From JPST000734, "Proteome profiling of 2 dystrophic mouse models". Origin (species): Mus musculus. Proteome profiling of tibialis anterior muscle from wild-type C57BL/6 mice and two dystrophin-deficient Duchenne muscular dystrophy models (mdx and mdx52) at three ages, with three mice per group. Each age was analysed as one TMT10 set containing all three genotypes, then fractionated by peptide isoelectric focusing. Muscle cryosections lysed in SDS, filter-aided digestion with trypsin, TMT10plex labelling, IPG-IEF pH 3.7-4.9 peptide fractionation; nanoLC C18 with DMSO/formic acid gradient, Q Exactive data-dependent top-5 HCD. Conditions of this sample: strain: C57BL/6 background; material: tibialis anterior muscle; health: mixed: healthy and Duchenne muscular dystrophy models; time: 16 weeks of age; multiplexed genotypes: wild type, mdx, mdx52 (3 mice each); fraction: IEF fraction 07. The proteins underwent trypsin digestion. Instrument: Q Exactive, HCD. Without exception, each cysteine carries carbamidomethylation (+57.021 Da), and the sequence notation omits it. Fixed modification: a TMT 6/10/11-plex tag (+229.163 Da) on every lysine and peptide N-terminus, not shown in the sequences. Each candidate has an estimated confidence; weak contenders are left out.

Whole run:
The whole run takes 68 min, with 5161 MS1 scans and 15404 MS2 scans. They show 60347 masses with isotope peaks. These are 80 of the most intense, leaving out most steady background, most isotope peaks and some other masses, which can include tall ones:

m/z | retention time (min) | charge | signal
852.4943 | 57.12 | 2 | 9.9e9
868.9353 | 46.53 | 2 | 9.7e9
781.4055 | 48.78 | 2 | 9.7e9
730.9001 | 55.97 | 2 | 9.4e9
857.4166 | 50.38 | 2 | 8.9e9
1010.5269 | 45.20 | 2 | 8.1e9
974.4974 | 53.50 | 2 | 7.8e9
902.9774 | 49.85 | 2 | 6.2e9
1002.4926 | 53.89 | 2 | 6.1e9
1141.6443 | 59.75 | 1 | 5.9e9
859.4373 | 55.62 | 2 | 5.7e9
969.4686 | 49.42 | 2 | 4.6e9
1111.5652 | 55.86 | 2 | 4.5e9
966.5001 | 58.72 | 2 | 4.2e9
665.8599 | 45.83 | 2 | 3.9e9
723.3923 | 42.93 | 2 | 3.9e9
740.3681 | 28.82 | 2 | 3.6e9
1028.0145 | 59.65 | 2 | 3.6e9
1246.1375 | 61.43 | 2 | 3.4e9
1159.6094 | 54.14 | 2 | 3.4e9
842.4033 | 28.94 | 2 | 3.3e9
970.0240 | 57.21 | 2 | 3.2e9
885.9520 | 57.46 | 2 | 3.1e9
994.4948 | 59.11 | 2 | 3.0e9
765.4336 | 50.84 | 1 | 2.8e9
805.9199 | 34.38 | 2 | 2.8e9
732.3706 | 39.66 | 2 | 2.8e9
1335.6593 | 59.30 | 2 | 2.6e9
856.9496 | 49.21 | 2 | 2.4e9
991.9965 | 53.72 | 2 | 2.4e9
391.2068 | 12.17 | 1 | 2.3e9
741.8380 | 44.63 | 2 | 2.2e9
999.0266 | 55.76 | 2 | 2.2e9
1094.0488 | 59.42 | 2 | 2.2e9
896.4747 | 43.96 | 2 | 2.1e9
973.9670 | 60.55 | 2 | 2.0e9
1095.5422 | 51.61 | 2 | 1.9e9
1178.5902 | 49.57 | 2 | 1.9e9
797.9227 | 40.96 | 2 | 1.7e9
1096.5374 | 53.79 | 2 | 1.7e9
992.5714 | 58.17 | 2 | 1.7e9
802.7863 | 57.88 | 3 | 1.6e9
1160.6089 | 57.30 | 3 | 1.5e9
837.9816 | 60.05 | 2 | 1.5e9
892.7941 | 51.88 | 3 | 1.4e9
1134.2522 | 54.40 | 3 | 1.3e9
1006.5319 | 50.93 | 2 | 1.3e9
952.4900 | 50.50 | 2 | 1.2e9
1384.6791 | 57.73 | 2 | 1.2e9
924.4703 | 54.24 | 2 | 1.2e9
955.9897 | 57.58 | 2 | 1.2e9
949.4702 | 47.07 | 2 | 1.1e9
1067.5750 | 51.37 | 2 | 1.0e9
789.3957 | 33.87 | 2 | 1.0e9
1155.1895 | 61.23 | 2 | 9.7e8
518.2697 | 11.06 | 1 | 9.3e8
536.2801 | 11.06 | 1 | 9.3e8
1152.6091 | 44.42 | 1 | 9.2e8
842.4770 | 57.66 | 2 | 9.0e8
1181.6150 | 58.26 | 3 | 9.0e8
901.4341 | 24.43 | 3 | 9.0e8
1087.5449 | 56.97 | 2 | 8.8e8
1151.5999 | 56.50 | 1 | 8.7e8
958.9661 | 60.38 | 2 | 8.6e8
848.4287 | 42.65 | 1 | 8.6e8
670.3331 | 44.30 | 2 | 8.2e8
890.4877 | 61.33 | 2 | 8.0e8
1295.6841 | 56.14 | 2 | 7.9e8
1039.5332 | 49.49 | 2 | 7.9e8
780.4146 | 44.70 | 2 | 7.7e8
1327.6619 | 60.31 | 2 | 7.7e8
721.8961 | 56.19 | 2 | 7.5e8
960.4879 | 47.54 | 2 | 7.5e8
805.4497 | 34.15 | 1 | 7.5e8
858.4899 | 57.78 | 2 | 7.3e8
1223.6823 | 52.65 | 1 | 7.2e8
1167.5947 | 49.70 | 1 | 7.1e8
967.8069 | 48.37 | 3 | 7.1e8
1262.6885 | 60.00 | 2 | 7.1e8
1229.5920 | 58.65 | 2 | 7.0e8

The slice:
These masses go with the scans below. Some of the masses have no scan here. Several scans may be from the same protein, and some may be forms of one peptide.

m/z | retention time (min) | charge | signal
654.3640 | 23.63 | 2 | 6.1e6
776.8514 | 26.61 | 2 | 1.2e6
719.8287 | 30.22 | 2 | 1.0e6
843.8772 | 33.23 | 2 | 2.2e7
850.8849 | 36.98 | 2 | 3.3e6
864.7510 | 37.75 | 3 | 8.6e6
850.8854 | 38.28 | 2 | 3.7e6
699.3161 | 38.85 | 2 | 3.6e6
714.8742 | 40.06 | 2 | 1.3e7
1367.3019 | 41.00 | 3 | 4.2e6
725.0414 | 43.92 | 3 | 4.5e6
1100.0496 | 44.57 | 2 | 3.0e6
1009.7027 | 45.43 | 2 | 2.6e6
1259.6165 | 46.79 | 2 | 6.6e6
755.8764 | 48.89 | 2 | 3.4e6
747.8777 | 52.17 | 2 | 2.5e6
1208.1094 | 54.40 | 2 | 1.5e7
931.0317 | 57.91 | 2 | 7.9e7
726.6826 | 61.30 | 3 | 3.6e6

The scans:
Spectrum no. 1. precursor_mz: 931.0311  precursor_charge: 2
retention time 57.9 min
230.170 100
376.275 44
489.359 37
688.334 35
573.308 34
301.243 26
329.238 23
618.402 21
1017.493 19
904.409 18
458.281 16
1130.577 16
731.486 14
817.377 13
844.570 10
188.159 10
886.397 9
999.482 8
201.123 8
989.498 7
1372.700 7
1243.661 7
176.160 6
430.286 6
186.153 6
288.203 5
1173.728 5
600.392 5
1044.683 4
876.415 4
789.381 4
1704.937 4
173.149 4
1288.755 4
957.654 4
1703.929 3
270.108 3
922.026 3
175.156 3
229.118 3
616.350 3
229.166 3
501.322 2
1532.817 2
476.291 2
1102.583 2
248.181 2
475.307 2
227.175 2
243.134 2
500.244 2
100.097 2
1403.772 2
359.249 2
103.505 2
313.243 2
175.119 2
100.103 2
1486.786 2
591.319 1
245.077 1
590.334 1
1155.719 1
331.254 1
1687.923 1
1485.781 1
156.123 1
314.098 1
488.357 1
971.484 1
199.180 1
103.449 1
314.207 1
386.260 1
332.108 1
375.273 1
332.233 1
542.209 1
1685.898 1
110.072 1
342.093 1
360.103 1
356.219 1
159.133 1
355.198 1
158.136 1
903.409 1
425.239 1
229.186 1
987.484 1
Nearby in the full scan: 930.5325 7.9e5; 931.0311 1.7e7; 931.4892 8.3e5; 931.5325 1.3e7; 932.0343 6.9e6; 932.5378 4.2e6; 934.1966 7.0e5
Peptide call: VEDDESLLLELK
Match confidence: 0.99
Assigned peaks: 199.180 [internal LL-CO], 201.123 [internal SL], 227.175 [internal LL], 230.170 [cleaved tag], 243.134 [internal LE], 245.077 [internal ED], 301.243 [a1], 314.098 [internal DES-H2O], 314.207 [internal SLL], 329.238 [b1], 332.108 [internal DES], 342.093 [internal EDD-H2O], 356.219 [internal LLE], 359.249 [y1-NH3], 360.103 [internal EDD], 376.275 [y1], 430.286 [a2], 458.281 [b2], 489.359 [y2], 573.308 [b3], 600.392 [y3-H2O], 618.402 [y3], 688.334 [b4], 731.486 [y4], 789.381 [a5], 817.377 [b5], 844.570 [y5], 876.415 [a6], 886.397 [b6-H2O], 904.409 [b6], 922.026 [p-H2O++], 957.654 [y6], 989.498 [a7], 999.482 [b7-H2O], 1017.493 [b7], 1044.683 [y7], 1102.583 [a8], 1130.577 [b8], 1155.719 [y8-H2O], 1173.728 [y8], 1243.661 [b9], 1288.755 [y9], 1372.700 [b10], 1403.772 [y10], 1485.781 [b11], 1486.786 [b11 isotope], 1532.817 [y11]

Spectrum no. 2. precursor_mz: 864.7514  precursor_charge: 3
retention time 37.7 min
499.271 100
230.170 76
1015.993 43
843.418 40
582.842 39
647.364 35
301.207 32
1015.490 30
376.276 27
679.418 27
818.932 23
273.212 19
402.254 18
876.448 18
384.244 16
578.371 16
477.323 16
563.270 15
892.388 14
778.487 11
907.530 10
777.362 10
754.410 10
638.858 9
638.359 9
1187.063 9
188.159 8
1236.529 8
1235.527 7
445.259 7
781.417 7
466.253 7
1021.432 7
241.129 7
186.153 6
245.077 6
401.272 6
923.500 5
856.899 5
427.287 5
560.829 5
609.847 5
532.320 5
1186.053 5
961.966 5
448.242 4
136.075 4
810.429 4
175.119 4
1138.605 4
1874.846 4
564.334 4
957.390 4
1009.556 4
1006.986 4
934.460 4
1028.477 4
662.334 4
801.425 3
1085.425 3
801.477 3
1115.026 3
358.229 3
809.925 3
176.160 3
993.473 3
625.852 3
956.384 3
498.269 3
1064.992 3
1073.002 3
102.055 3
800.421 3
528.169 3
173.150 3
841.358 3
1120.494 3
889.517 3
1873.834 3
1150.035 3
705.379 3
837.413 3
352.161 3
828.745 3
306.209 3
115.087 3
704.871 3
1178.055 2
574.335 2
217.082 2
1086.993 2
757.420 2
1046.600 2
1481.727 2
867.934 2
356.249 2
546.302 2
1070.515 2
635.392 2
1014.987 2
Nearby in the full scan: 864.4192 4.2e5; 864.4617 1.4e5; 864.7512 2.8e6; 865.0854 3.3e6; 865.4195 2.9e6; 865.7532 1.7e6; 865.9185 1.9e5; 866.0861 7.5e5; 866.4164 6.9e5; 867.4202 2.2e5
Peptide call: AM(+15.99)N(+0.98)YDDEVDETREVTTTK
Match confidence: 0.99
Assigned peaks: 102.055 [imm(E)], 136.075 [imm(Y)], 217.082 [internal DE-CO], 230.170 [cleaved tag], 245.077 [internal DE], 273.212 [a1], 301.207 [b1], 376.276 [y1], 384.244 [b2-CH4SO], 445.259 [y6-H2O++], 448.242 [b2], 477.323 [y2], 499.271 [b3-CH4SO], 532.320 [y7++], 563.270 [b3], 574.335 [y8-NH3++], 578.371 [y3], 582.842 [y8++], 638.359 [y9-H2O++], 638.858 [y9-H2O++ isotope], 647.364 [y9++], 662.334 [b4-CH4SO], 679.418 [y4], 704.871 [y10++], 705.379 [y10++ isotope], 754.410 [y11++], 777.362 [b5-CH4SO], 778.487 [y5], 809.925 [y12-H2O++], 810.429 [y12-H2O++ isotope], 818.932 [y12++], 841.358 [b5], 843.418 [p-CH4SO+++], 867.934 [y13-NH3++], 876.448 [y13++], 889.517 [y6-H2O], 892.388 [b6-CH4SO], 907.530 [y6], 956.384 [b6], 957.390 [b6 isotope], 1006.986 [y15-NH3++], 1015.490 [y15++], 1015.993 [y15++ isotope], 1021.432 [b7-CH4SO], 1046.600 [y7-NH3], 1073.002 [y16++], 1085.425 [b7], 1120.494 [b8-CH4SO], 1235.527 [b9-CH4SO], 1236.529 [b9-CH4SO isotope]

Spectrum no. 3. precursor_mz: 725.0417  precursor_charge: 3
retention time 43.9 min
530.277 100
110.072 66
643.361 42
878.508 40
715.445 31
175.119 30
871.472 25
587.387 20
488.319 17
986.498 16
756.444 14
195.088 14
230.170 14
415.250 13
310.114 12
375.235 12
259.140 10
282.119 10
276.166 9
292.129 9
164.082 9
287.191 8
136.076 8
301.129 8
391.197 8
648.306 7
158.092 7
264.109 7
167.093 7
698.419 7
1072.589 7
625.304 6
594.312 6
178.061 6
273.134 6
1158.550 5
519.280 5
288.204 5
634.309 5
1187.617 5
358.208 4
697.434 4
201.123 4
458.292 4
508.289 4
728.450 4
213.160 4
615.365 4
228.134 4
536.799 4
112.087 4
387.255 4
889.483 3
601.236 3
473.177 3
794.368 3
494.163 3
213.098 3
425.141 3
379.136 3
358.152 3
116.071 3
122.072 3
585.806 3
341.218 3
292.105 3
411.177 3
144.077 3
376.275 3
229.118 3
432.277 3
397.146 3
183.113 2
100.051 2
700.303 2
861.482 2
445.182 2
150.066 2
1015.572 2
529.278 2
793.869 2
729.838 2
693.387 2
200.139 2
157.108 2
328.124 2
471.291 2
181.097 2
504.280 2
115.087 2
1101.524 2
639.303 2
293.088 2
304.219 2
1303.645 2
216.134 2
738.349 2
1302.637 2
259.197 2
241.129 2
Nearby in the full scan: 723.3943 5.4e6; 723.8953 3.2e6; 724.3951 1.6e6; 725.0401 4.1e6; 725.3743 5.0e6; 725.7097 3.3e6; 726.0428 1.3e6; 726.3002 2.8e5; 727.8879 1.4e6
Peptide call: GQDLIDN(+0.98)N(+0.98)GHYQVIVTR
Match confidence: 0.99
Assigned peaks: 110.072 [imm(H)], 112.087 [imm(R-NH3)], 136.076 [imm(Y)], 157.108 [y1-H2O], 158.092 [y1-NH3], 167.093 [internal GH-CO], 175.119 [y1], 183.113 [internal VT-H2O], 195.088 [internal GH], 200.139 [internal QV-CO], 201.123 [internal VT], 213.160 [internal VI], 228.134 [internal QV], 229.118 [internal DL], 230.170 [cleaved tag], 259.140 [y2-NH3], 259.197 [a1], 273.134 [internal HY-CO], 276.166 [y2], 287.191 [b1], 292.129 [internal YQ], 301.129 [internal HY], 310.114 [internal N(+0.98)GH], 341.218 [internal QVI], 358.152 [internal GHY], 358.208 [y3-NH3], 375.235 [y3], 387.255 [a2], 391.197 [internal YQV], 415.250 [b2], 425.141 [internal N(+0.98)N(+0.98)GH], 471.291 [y4-NH3], 473.177 [internal N(+0.98)GHY], 488.319 [y4], 504.280 [internal YQVI], 508.289 [y8++], 530.277 [b3], 536.799 [y9++], 587.387 [y5], 594.312 [y10++], 615.365 [a4], 639.303 [b10-H2O++], 643.361 [b4], 648.306 [b10++], 697.434 [y6-H2O], 698.419 [y6-NH3], 715.445 [y6], 728.450 [a5], 729.838 [b11++], 756.444 [b5], 793.869 [b12++], 794.368 [b12++ isotope], 861.482 [y7-NH3], 871.472 [b6], 878.508 [y7], 986.498 [b7], 1015.572 [y8], 1072.589 [y9], 1101.524 [b8], 1158.550 [b9], 1187.617 [y10], 1302.637 [y11], 1303.645 [y11 isotope]

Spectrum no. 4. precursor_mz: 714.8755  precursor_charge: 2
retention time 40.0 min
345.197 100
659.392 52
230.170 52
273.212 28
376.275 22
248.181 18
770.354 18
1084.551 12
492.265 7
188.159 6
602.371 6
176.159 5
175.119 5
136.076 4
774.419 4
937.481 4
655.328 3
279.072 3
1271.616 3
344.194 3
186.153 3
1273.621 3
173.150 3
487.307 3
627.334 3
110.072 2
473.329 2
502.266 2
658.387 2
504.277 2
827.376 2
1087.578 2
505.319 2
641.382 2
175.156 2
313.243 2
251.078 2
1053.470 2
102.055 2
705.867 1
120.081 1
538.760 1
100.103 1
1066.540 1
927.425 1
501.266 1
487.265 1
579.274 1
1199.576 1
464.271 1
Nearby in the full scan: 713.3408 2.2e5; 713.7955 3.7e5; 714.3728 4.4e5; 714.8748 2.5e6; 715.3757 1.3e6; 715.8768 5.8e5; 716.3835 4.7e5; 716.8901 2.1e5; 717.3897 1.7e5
Peptide call: N(+0.98)FYDGPEK
Match confidence: 0.99
Assigned peaks: 102.055 [imm(E)], 120.081 [imm(F)], 136.076 [imm(Y)], 230.170 [cleaved tag], 345.197 [b1], 376.275 [y1], 464.271 [a2], 487.307 [y2-H2O], 492.265 [b2], 505.319 [y2], 602.371 [y3], 627.334 [a3], 641.382 [y4-H2O], 655.328 [b3], 659.392 [y4], 705.867 [p-H2O++], 770.354 [b4], 774.419 [y5], 827.376 [b5], 937.481 [y6], 1053.470 [b7], 1066.540 [y7-H2O], 1084.551 [y7]

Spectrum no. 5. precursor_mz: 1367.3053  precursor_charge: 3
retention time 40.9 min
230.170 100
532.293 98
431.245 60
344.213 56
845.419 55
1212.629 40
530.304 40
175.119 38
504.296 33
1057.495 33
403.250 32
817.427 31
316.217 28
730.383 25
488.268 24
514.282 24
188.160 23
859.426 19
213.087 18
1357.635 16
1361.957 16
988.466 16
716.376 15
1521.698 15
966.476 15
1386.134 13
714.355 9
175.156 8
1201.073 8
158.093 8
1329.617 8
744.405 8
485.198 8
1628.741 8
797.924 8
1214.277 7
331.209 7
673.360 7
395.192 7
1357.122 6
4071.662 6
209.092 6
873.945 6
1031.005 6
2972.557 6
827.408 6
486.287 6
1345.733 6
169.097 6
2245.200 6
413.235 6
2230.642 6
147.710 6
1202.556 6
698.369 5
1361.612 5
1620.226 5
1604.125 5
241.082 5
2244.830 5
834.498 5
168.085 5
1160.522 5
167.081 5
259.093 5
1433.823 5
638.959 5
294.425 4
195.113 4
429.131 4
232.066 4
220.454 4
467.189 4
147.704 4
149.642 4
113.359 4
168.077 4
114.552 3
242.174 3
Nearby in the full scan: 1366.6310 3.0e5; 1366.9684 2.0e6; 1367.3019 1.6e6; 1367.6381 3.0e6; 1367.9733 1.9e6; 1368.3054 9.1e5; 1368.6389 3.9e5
Peptide call: NSTPSEPDSGQGPPAEEEEGEEEAAKEEAEAQGVR picked at isotope +1
Match confidence: 0.99
Assigned peaks: 158.093 [y1-NH3], 169.097 [internal PA], 175.119 [y1], 195.113 [internal PP], 213.087 [internal PD], 230.170 [cleaved tag], 241.082 [internal EE-H2O], 259.093 [internal EE], 316.217 [a1], 331.209 [y3], 344.213 [b1], 395.192 [internal PPAE], 403.250 [a2], 413.235 [b2-H2O], 431.245 [b2], 485.198 [internal PDSGQ], 504.296 [a3], 514.282 [b3-H2O], 530.304 [y5], 532.293 [b3], 673.360 [y10++], 698.369 [b5-H2O], 716.376 [b5], 730.383 [y7], 744.405 [y12++], 817.427 [a6], 827.408 [b6-H2O], 845.419 [b6], 859.426 [y8], 966.476 [y16++], 988.466 [y9], 1031.005 [y17++], 1057.495 [b8], 1329.617 [b11], 1345.733 [y10], 1357.122 [y23++], 1521.698 [y27++]

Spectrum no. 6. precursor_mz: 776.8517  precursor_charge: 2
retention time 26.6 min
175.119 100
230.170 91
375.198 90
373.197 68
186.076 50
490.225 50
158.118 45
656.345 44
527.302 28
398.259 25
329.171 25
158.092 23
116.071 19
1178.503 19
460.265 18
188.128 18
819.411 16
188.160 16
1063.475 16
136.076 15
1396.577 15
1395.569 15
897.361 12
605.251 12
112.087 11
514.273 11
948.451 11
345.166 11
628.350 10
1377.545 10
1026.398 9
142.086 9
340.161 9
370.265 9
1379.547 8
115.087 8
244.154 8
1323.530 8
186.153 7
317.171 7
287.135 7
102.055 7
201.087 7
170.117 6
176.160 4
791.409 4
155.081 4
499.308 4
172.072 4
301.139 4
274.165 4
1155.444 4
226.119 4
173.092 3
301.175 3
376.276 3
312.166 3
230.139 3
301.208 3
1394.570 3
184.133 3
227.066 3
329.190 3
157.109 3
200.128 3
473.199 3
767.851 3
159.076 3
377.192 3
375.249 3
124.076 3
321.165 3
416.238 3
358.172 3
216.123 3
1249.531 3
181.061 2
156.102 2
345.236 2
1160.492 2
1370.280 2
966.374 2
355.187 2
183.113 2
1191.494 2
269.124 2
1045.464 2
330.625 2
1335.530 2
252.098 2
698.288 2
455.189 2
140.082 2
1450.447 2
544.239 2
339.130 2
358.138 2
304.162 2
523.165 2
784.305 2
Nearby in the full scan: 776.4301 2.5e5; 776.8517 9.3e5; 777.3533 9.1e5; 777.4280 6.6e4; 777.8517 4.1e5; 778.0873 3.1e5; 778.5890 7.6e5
Peptide call: PAEEYEDDAER
Match confidence: 0.99
Assigned peaks: 102.055 [imm(E)], 112.087 [imm(R-NH3)], 136.076 [imm(Y)], 157.109 [y1-H2O], 158.092 [y1-NH3], 173.092 [internal AE-CO], 175.119 [y1], 201.087 [internal AE], 230.170 [cleaved tag], 287.135 [y2-NH3], 304.162 [y2], 358.172 [y3-NH3], 370.265 [a2], 375.198 [y3], 398.259 [b2], 473.199 [y4-NH3], 490.225 [y4], 499.308 [a3], 523.165 [internal YEDD], 527.302 [b3], 605.251 [y5], 628.350 [a4], 656.345 [b4], 767.851 [p-H2O++], 791.409 [a5], 819.411 [b5], 897.361 [y7], 948.451 [b6], 1026.398 [y8], 1045.464 [b7-H2O], 1063.475 [b7], 1155.444 [y9], 1160.492 [b8-H2O], 1178.503 [b8], 1249.531 [b9]

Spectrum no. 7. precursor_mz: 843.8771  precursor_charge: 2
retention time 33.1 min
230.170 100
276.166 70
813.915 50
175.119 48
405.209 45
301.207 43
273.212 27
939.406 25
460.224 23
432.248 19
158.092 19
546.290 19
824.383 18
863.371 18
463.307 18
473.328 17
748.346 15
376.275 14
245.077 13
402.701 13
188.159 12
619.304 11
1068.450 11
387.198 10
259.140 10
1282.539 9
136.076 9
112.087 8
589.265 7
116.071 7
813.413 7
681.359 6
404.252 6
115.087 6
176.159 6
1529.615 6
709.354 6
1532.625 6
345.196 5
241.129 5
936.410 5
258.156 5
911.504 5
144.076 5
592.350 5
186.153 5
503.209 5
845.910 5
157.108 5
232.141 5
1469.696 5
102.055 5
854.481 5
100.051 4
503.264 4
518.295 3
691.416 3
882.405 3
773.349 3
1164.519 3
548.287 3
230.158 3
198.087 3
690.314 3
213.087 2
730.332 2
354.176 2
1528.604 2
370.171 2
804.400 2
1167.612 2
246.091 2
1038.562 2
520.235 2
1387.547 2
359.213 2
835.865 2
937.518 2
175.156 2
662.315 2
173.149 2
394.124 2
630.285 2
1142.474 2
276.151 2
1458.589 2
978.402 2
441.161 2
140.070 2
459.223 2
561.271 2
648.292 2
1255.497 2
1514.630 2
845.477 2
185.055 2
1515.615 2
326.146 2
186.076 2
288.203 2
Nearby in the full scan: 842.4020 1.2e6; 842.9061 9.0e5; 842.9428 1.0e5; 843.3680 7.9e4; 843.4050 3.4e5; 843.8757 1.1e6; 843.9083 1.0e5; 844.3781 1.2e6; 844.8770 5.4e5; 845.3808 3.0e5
Peptide call: AMNYDDEVDETR
Match confidence: 0.99
Assigned peaks: 102.055 [imm(E)], 112.087 [imm(R-NH3)], 136.076 [imm(Y)], 157.108 [y1-H2O], 158.092 [y1-NH3], 175.119 [y1], 230.170 [cleaved tag], 245.077 [internal DE], 246.091 [internal MN], 258.156 [y2-H2O], 259.140 [y2-NH3], 273.212 [a1], 276.166 [y2], 301.207 [b1], 387.198 [y3-H2O], 394.124 [internal YDD], 404.252 [a2], 405.209 [y3], 432.248 [b2], 503.209 [y4-NH3], 518.295 [a3], 520.235 [y4], 546.290 [b3], 619.304 [y5], 681.359 [a4], 709.354 [b4], 730.332 [y6-H2O], 748.346 [y6], 824.383 [b5], 863.371 [y7], 939.406 [b6], 978.402 [y8], 1068.450 [b7], 1255.497 [y10], 1282.539 [b9]

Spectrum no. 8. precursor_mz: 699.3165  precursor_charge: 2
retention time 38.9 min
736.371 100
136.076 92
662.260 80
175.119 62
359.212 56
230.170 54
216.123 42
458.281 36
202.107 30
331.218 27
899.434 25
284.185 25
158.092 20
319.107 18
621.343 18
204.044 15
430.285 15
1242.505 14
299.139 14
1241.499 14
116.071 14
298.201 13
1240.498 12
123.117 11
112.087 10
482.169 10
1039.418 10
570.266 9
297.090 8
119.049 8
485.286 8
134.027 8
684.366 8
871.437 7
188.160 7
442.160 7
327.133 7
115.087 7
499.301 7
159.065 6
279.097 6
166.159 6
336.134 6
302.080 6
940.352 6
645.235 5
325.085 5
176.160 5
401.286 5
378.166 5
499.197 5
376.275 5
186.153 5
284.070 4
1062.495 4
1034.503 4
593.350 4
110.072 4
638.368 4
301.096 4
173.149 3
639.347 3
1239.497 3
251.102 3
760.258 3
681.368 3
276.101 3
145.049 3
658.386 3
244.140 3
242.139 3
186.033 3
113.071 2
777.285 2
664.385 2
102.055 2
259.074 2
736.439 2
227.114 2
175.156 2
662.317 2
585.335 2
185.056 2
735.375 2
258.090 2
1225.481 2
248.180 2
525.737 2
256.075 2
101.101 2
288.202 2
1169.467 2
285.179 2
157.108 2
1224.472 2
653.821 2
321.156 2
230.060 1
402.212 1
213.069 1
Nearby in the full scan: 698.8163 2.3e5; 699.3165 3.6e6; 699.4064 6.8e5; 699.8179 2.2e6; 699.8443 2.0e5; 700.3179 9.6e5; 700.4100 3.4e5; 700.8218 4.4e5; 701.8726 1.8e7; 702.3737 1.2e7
Peptide call: unassigned

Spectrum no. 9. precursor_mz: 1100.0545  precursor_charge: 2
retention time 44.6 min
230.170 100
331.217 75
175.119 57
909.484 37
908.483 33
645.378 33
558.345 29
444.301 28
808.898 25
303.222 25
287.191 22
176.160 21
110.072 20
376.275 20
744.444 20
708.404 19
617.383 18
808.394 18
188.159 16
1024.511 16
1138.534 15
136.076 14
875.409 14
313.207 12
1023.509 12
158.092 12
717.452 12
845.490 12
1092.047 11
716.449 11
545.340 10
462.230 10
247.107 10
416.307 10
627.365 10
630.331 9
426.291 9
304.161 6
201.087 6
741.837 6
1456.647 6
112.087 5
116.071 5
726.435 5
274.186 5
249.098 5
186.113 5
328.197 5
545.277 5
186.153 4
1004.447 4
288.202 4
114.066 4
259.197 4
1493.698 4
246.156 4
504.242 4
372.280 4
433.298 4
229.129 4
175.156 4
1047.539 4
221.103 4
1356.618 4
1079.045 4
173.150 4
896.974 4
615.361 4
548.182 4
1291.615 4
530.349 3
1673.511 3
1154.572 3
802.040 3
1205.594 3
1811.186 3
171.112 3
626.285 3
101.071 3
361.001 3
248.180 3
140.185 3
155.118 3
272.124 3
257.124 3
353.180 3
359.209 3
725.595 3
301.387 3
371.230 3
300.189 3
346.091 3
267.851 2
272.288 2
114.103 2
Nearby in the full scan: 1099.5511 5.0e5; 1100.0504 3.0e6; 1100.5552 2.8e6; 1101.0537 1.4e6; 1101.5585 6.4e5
Peptide call: TINSVTTDDDAEYTVVAR
Match confidence: 0.99
Assigned peaks: 112.087 [imm(R-NH3)], 136.076 [imm(Y)], 158.092 [y1-NH3], 171.112 [internal VA], 175.119 [y1], 201.087 [internal AE], 229.129 [y2-NH3], 230.170 [cleaved tag], 246.156 [y2], 300.189 [internal TVV], 303.222 [a1], 328.197 [y3-NH3], 331.217 [b1], 371.230 [internal TVVA], 416.307 [a2], 426.291 [b2-H2O], 444.301 [b2], 530.349 [a3], 545.340 [y5], 558.345 [b3], 617.383 [a4], 627.365 [b4-H2O], 645.378 [b4], 708.404 [y6], 716.449 [a5], 726.435 [b5-H2O], 744.444 [b5], 845.490 [b6], 908.483 [y8], 909.484 [y8 isotope], 1023.509 [y9], 1138.534 [y10], 1291.615 [b10]

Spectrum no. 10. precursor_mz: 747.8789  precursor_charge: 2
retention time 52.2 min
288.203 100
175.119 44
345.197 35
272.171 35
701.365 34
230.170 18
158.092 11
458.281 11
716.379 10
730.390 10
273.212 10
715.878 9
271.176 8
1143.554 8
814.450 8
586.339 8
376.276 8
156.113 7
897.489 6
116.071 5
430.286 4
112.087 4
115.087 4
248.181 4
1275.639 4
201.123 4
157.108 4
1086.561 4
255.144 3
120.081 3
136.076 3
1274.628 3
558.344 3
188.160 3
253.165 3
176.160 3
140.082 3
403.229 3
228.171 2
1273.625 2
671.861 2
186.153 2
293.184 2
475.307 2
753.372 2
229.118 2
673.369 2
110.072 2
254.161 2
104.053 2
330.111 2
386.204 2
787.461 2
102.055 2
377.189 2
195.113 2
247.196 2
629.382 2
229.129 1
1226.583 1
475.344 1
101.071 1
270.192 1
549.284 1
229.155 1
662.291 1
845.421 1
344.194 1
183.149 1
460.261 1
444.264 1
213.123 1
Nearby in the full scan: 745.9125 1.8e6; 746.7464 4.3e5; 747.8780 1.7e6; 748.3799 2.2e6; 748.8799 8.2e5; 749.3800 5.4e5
Peptide call: DLQDLM(+15.99)MDLR
Match confidence: 0.60
Not ruled out: DLQDLMM(+15.99)DLR (prob. 0.35)
Positional isomers that this scan does not fully resolve.
Assigned peaks, taking the likeliest candidate: 101.071 [imm(Q)], 104.053 [imm(M)], 112.087 [imm(R-NH3)], 157.108 [y1-H2O], 158.092 [y1-NH3], 175.119 [y1], 201.123 [internal DL-CO], 229.118 [internal DL], 230.170 [cleaved tag], 270.192 [y2-H2O], 271.176 [y2-NH3], 288.203 [y2], 345.197 [b1], 386.204 [y3-NH3], 403.229 [y3], 430.286 [a2], 458.281 [b2], 558.344 [a3], 586.339 [b3], 673.369 [a4], 701.365 [b4], 715.878 [p-CH4SO++], 716.379 [p-CH4SO++ isotope], 730.390 [y6-CH4SO], 814.450 [b5], 845.421 [y7-CH4SO], 897.489 [b6-CH4SO], 1086.561 [y9-CH4SO], 1143.554 [b8-CH4SO]

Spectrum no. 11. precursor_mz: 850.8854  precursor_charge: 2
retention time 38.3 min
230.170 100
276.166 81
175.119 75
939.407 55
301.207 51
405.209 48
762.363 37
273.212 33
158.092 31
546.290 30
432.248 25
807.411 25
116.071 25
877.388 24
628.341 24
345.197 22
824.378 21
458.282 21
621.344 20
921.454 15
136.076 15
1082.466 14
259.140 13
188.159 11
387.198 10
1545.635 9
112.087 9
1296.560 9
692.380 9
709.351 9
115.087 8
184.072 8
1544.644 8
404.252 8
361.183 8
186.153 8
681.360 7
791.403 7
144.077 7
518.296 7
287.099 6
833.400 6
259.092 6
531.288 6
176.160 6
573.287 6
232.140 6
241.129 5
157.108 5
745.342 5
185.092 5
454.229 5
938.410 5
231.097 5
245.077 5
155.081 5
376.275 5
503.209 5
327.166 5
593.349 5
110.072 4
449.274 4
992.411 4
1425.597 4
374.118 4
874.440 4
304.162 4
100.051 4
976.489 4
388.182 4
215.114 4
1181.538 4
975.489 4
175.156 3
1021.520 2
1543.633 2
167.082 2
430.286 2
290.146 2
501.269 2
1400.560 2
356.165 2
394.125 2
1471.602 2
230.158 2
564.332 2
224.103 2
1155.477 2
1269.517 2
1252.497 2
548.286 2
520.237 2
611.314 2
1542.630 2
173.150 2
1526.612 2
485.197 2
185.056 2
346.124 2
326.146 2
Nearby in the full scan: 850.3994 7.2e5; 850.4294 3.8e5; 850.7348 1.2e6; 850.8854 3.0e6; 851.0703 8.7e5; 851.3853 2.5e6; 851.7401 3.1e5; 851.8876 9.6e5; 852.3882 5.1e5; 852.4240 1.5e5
Against scan 7, the neutral mass is about 14.02 Da heavier. The peaks in common include scan 7's b3, b4, b5, b6, y1, y2, y3 and y4. Moved by the same mass: scan 7's b7 to 1082.466, b9 to 1296.560, y6 to 762.363, y7 to 877.388, y8 to 992.411.
Peptide call: AMNYDDE(+14.02)VDETR
Match confidence: 0.90
Assigned peaks: 112.087 [imm(R-NH3)], 136.076 [imm(Y)], 157.108 [y1-H2O], 158.092 [y1-NH3], 175.119 [y1], 230.170 [cleaved tag], 231.097 [internal ET], 245.077 [internal DE], 259.092 [internal DE(+14.02)], 259.140 [y2-NH3], 273.212 [a1], 276.166 [y2], 301.207 [b1], 346.124 [internal DET], 374.118 [internal DDE(+14.02)], 387.198 [y3-H2O], 388.182 [y3-NH3], 394.125 [internal YDD], 404.252 [a2], 405.209 [y3], 432.248 [b2], 503.209 [y4-NH3], 518.296 [a3], 520.237 [y4], 546.290 [b3], 681.360 [a4], 709.351 [b4], 745.342 [y6-NH3], 762.363 [y6], 824.378 [b5], 877.388 [y7], 939.407 [b6], 992.411 [y8], 1082.466 [b7], 1155.477 [y9], 1181.538 [b8], 1252.497 [y10-NH3], 1269.517 [y10], 1296.560 [b9], 1400.560 [y11], 1425.597 [b10]

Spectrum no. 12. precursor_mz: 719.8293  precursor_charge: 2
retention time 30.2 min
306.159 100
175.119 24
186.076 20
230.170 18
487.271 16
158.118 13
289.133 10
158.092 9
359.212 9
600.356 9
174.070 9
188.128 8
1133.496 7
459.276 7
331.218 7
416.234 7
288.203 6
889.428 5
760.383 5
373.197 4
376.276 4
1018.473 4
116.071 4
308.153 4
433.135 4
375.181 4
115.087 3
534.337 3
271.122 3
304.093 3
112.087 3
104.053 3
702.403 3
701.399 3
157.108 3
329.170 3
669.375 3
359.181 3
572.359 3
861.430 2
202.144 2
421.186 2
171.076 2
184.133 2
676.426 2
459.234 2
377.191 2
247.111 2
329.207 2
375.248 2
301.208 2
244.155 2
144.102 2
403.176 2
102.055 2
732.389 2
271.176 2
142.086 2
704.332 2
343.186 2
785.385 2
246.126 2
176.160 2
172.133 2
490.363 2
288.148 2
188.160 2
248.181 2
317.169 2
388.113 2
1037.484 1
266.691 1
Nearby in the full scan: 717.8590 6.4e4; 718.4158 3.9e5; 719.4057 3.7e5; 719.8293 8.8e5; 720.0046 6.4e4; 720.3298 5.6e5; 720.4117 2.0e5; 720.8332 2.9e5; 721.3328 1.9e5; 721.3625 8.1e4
Peptide call: EGALCEEN(+0.98)MR
Match confidence: 0.99
Assigned peaks: 102.055 [imm(E)], 104.053 [imm(M)], 112.087 [imm(R-NH3)], 157.108 [y1-H2O], 158.092 [y1-NH3], 175.119 [y1], 230.170 [cleaved tag], 288.148 [y2-H2O], 289.133 [y2-NH3], 306.159 [y2], 331.218 [a1], 359.212 [b1], 403.176 [y3-H2O], 416.234 [b2], 421.186 [y3], 459.276 [a3], 487.271 [b3], 572.359 [a4], 600.356 [b4], 732.389 [a5], 760.383 [b5], 861.430 [a6], 889.428 [b6], 1018.473 [b7], 1133.496 [b8]

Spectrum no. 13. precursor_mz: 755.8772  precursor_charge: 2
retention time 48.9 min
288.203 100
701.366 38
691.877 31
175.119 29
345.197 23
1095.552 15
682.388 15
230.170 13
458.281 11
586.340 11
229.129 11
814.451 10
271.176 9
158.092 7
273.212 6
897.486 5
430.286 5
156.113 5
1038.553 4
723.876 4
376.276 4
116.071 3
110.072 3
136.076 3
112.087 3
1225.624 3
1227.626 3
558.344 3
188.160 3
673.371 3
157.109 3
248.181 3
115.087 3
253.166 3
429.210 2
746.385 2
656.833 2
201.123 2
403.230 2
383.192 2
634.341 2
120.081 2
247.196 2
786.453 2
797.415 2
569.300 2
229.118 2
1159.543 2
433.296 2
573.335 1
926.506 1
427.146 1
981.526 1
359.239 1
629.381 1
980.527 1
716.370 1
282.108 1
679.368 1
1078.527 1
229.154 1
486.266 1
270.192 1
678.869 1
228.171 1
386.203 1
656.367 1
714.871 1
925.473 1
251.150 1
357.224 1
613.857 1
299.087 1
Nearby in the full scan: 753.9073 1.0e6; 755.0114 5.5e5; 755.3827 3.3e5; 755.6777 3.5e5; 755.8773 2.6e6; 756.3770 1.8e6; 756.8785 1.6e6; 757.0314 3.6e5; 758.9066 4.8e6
Peptide call: DLQDLM(+15.99)M(+15.99)DLR
Match confidence: 0.99
Assigned peaks: 112.087 [imm(R-NH3)], 157.109 [y1-H2O], 158.092 [y1-NH3], 175.119 [y1], 201.123 [internal DL-CO], 229.118 [internal DL], 230.170 [cleaved tag], 270.192 [y2-H2O], 271.176 [y2-NH3], 288.203 [y2], 345.197 [b1], 386.203 [y3-NH3], 403.230 [y3], 430.286 [a2], 458.281 [b2], 486.266 [y4-CH4SO], 558.344 [a3], 586.340 [b3], 673.371 [a4], 701.366 [b4], 723.876 [p-CH4SO++], 746.385 [y6-CH4SO], 786.453 [a5], 814.451 [b5], 897.486 [b6-CH4SO], 1159.543 [b8-CH4SO]

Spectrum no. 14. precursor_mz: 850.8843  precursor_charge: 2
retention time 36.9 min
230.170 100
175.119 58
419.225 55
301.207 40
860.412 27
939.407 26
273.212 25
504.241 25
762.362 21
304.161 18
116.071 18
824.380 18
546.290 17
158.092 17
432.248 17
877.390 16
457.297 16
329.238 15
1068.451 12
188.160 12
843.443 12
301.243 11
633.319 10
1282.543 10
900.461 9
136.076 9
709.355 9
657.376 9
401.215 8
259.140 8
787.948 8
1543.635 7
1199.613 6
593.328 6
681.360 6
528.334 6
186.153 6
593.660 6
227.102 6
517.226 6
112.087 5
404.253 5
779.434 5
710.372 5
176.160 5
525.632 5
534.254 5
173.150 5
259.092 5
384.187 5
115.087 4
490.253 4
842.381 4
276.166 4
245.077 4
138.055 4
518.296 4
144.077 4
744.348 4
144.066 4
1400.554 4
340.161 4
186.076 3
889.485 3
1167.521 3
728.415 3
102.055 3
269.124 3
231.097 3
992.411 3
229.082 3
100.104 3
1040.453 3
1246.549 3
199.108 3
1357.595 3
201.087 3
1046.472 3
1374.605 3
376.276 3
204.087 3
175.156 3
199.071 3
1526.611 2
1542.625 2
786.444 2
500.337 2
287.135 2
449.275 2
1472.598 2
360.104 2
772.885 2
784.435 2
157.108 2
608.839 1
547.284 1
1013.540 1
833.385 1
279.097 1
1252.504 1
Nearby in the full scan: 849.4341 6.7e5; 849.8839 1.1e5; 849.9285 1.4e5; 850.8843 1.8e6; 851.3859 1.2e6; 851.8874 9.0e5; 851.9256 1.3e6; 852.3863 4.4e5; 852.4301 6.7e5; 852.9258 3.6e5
The same precursor as scan 11. A modification may sit on another residue here, which would move the fragments between the two sites. Shared peaks include that scan's b5, b6, y1, y2, y6, y7, y8 and y11.
Peptide call: AMNYDDEVDE(+14.02)TR
Match confidence: 0.90
Assigned peaks: 102.055 [imm(E)], 112.087 [imm(R-NH3)], 136.076 [imm(Y)], 157.108 [y1-H2O], 158.092 [y1-NH3], 175.119 [y1], 230.170 [cleaved tag], 231.097 [internal DE(+14.02)-CO], 245.077 [internal DE], 259.092 [internal DE(+14.02)], 259.140 [y2-NH3], 273.212 [a1], 276.166 [y2], 279.097 [internal YD], 301.207 [b1], 360.104 [internal DDE], 401.215 [y3-H2O], 404.253 [a2], 419.225 [y3], 432.248 [b2], 517.226 [y4-NH3], 518.296 [a3], 534.254 [y4], 546.290 [b3], 633.319 [y5], 681.360 [a4], 709.355 [b4], 744.348 [y6-H2O], 762.362 [y6], 824.380 [b5], 877.390 [y7], 939.407 [b6], 992.411 [y8], 1040.453 [a7], 1068.451 [b7], 1167.521 [b8], 1252.504 [y10-NH3], 1282.543 [b9], 1400.554 [y11]

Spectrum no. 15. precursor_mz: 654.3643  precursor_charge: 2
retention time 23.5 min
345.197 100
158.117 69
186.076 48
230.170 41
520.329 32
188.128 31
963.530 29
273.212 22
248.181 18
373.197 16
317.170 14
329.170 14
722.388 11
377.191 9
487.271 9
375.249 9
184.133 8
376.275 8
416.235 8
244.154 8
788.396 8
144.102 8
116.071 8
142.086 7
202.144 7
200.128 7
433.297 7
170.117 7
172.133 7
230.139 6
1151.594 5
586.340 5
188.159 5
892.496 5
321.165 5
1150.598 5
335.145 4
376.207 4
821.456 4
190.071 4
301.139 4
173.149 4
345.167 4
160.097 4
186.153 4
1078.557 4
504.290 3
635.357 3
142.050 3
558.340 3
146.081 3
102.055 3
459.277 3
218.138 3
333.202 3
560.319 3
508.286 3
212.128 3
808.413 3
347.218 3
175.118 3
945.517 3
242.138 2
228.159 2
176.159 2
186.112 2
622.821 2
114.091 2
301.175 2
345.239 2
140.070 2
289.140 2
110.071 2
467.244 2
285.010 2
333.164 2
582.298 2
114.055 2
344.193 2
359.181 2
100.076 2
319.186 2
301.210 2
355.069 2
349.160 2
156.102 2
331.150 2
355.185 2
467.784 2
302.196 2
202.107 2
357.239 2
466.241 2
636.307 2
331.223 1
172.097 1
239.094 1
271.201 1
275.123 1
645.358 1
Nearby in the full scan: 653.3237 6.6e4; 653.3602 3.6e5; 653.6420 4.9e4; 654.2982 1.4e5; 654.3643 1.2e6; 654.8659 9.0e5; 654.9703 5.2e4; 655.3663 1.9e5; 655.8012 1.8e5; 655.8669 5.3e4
Peptide call: N(+0.98)AAVSDSGK
Match confidence: 0.99
Assigned peaks: 230.170 [cleaved tag], 345.197 [b1], 376.275 [y1], 416.235 [b2], 433.297 [y2], 459.277 [a3], 487.271 [b3], 520.329 [y3], 586.340 [b4], 635.357 [y4], 645.358 [p-H2O++], 722.388 [y5], 788.396 [b6], 821.456 [y6], 892.496 [y7], 945.517 [y8-H2O], 963.530 [y8]

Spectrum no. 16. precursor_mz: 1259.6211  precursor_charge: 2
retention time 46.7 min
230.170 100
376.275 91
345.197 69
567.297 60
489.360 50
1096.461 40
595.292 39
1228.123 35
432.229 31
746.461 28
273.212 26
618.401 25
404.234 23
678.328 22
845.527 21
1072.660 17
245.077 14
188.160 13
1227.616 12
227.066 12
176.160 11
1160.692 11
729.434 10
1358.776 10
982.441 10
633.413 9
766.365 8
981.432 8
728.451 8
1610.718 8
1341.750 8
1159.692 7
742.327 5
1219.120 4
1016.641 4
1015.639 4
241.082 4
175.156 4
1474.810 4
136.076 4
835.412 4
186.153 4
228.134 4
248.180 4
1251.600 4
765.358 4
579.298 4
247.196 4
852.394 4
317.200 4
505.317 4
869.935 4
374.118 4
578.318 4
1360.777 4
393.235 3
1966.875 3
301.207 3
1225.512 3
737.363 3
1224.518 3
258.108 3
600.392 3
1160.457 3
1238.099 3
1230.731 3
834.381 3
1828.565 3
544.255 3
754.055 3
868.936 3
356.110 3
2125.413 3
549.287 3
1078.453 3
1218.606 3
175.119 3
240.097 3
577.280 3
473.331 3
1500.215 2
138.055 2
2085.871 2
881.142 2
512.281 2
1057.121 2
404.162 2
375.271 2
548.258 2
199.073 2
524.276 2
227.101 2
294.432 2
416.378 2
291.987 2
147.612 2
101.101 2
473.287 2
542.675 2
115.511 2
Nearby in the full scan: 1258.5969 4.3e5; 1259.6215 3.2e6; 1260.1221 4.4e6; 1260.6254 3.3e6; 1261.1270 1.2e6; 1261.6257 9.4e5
Peptide call: DSYM(+15.99)SSEDQASGGIVQELK
Match confidence: 0.99
Assigned peaks: 136.076 [imm(Y)], 227.066 [internal ED-H2O], 228.134 [internal VQ], 230.170 [cleaved tag], 240.097 [internal QE-H2O], 245.077 [internal ED], 258.108 [internal QE], 317.200 [a1], 345.197 [b1], 376.275 [y1], 404.234 [a2], 432.229 [b2], 489.360 [y2], 567.297 [a3], 577.280 [b3-H2O], 595.292 [b3], 600.392 [y3-H2O], 618.401 [y3], 678.328 [b4-CH4SO], 728.451 [y4-H2O], 729.434 [y4-NH3], 742.327 [b4], 746.461 [y4], 765.358 [b5-CH4SO], 845.527 [y5], 852.394 [b6-CH4SO], 981.432 [b7-CH4SO], 982.441 [b7-CH4SO isotope], 1015.639 [y7], 1016.641 [y7 isotope], 1072.660 [y8], 1096.461 [b8-CH4SO], 1159.692 [y9], 1160.457 [b8], 1224.518 [b9-CH4SO], 1225.512 [b9-CH4SO isotope], 1227.616 [p-CH4SO++], 1230.731 [y10], 1341.750 [y11-NH3], 1358.776 [y11]

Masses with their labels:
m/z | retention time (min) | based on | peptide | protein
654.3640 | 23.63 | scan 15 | N(+0.98)AAVSDSGK | Ttn
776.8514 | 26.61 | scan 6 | PAEEYEDDAER | Ttn
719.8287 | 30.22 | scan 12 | EGALCEEN(+0.98)MR | Eef2
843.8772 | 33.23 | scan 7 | AMNYDDEVDETR | Ttn
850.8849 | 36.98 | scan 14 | AMNYDDEVDE(+14.02)TR | Ttn
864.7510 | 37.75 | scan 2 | AM(+15.99)N(+0.98)YDDEVDETREVTTTK | Ttn
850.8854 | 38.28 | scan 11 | AMNYDDE(+14.02)VDETR | Ttn
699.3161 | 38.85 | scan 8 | unknown | -
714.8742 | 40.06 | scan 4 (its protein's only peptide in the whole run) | N(+0.98)FYDGPEK | Ndufb5 (rests on one peptide)
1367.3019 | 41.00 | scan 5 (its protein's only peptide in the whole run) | NSTPSEPDSGQGPPAEEEEGEEEAAKEEAEAQGVR picked at isotope +1 | Hdgf (rests on one peptide)
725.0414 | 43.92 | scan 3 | GQDLIDN(+0.98)N(+0.98)GHYQVIVTR | Ttn
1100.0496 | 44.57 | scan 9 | TINSVTTDDDAEYTVVAR | Ttn
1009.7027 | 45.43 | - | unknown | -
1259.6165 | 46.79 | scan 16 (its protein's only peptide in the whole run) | DSYM(+15.99)SSEDQASGGIVQELK | C1qtnf9 (rests on one peptide)
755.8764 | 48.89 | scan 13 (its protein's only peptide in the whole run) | DLQDLM(+15.99)M(+15.99)DLR | Ccdc51 (rests on one peptide)
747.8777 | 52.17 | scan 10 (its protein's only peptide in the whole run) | DLQDLM(+15.99)MDLR (site uncertain) | Ccdc51 (rests on one peptide)
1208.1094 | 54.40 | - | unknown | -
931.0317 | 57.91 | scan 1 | VEDDESLLLELK | Cavin4
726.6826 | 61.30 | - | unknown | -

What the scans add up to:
- Scans 2, 3, 6, 7, 9, 11, 14 and 15: 6 peptides of Titin (Ttn, A2ASS6). These scans cover residues 32853-32869, 33010-33027, 33539-33556, 34085-34095 and 34984-34992 of its 35213 residues.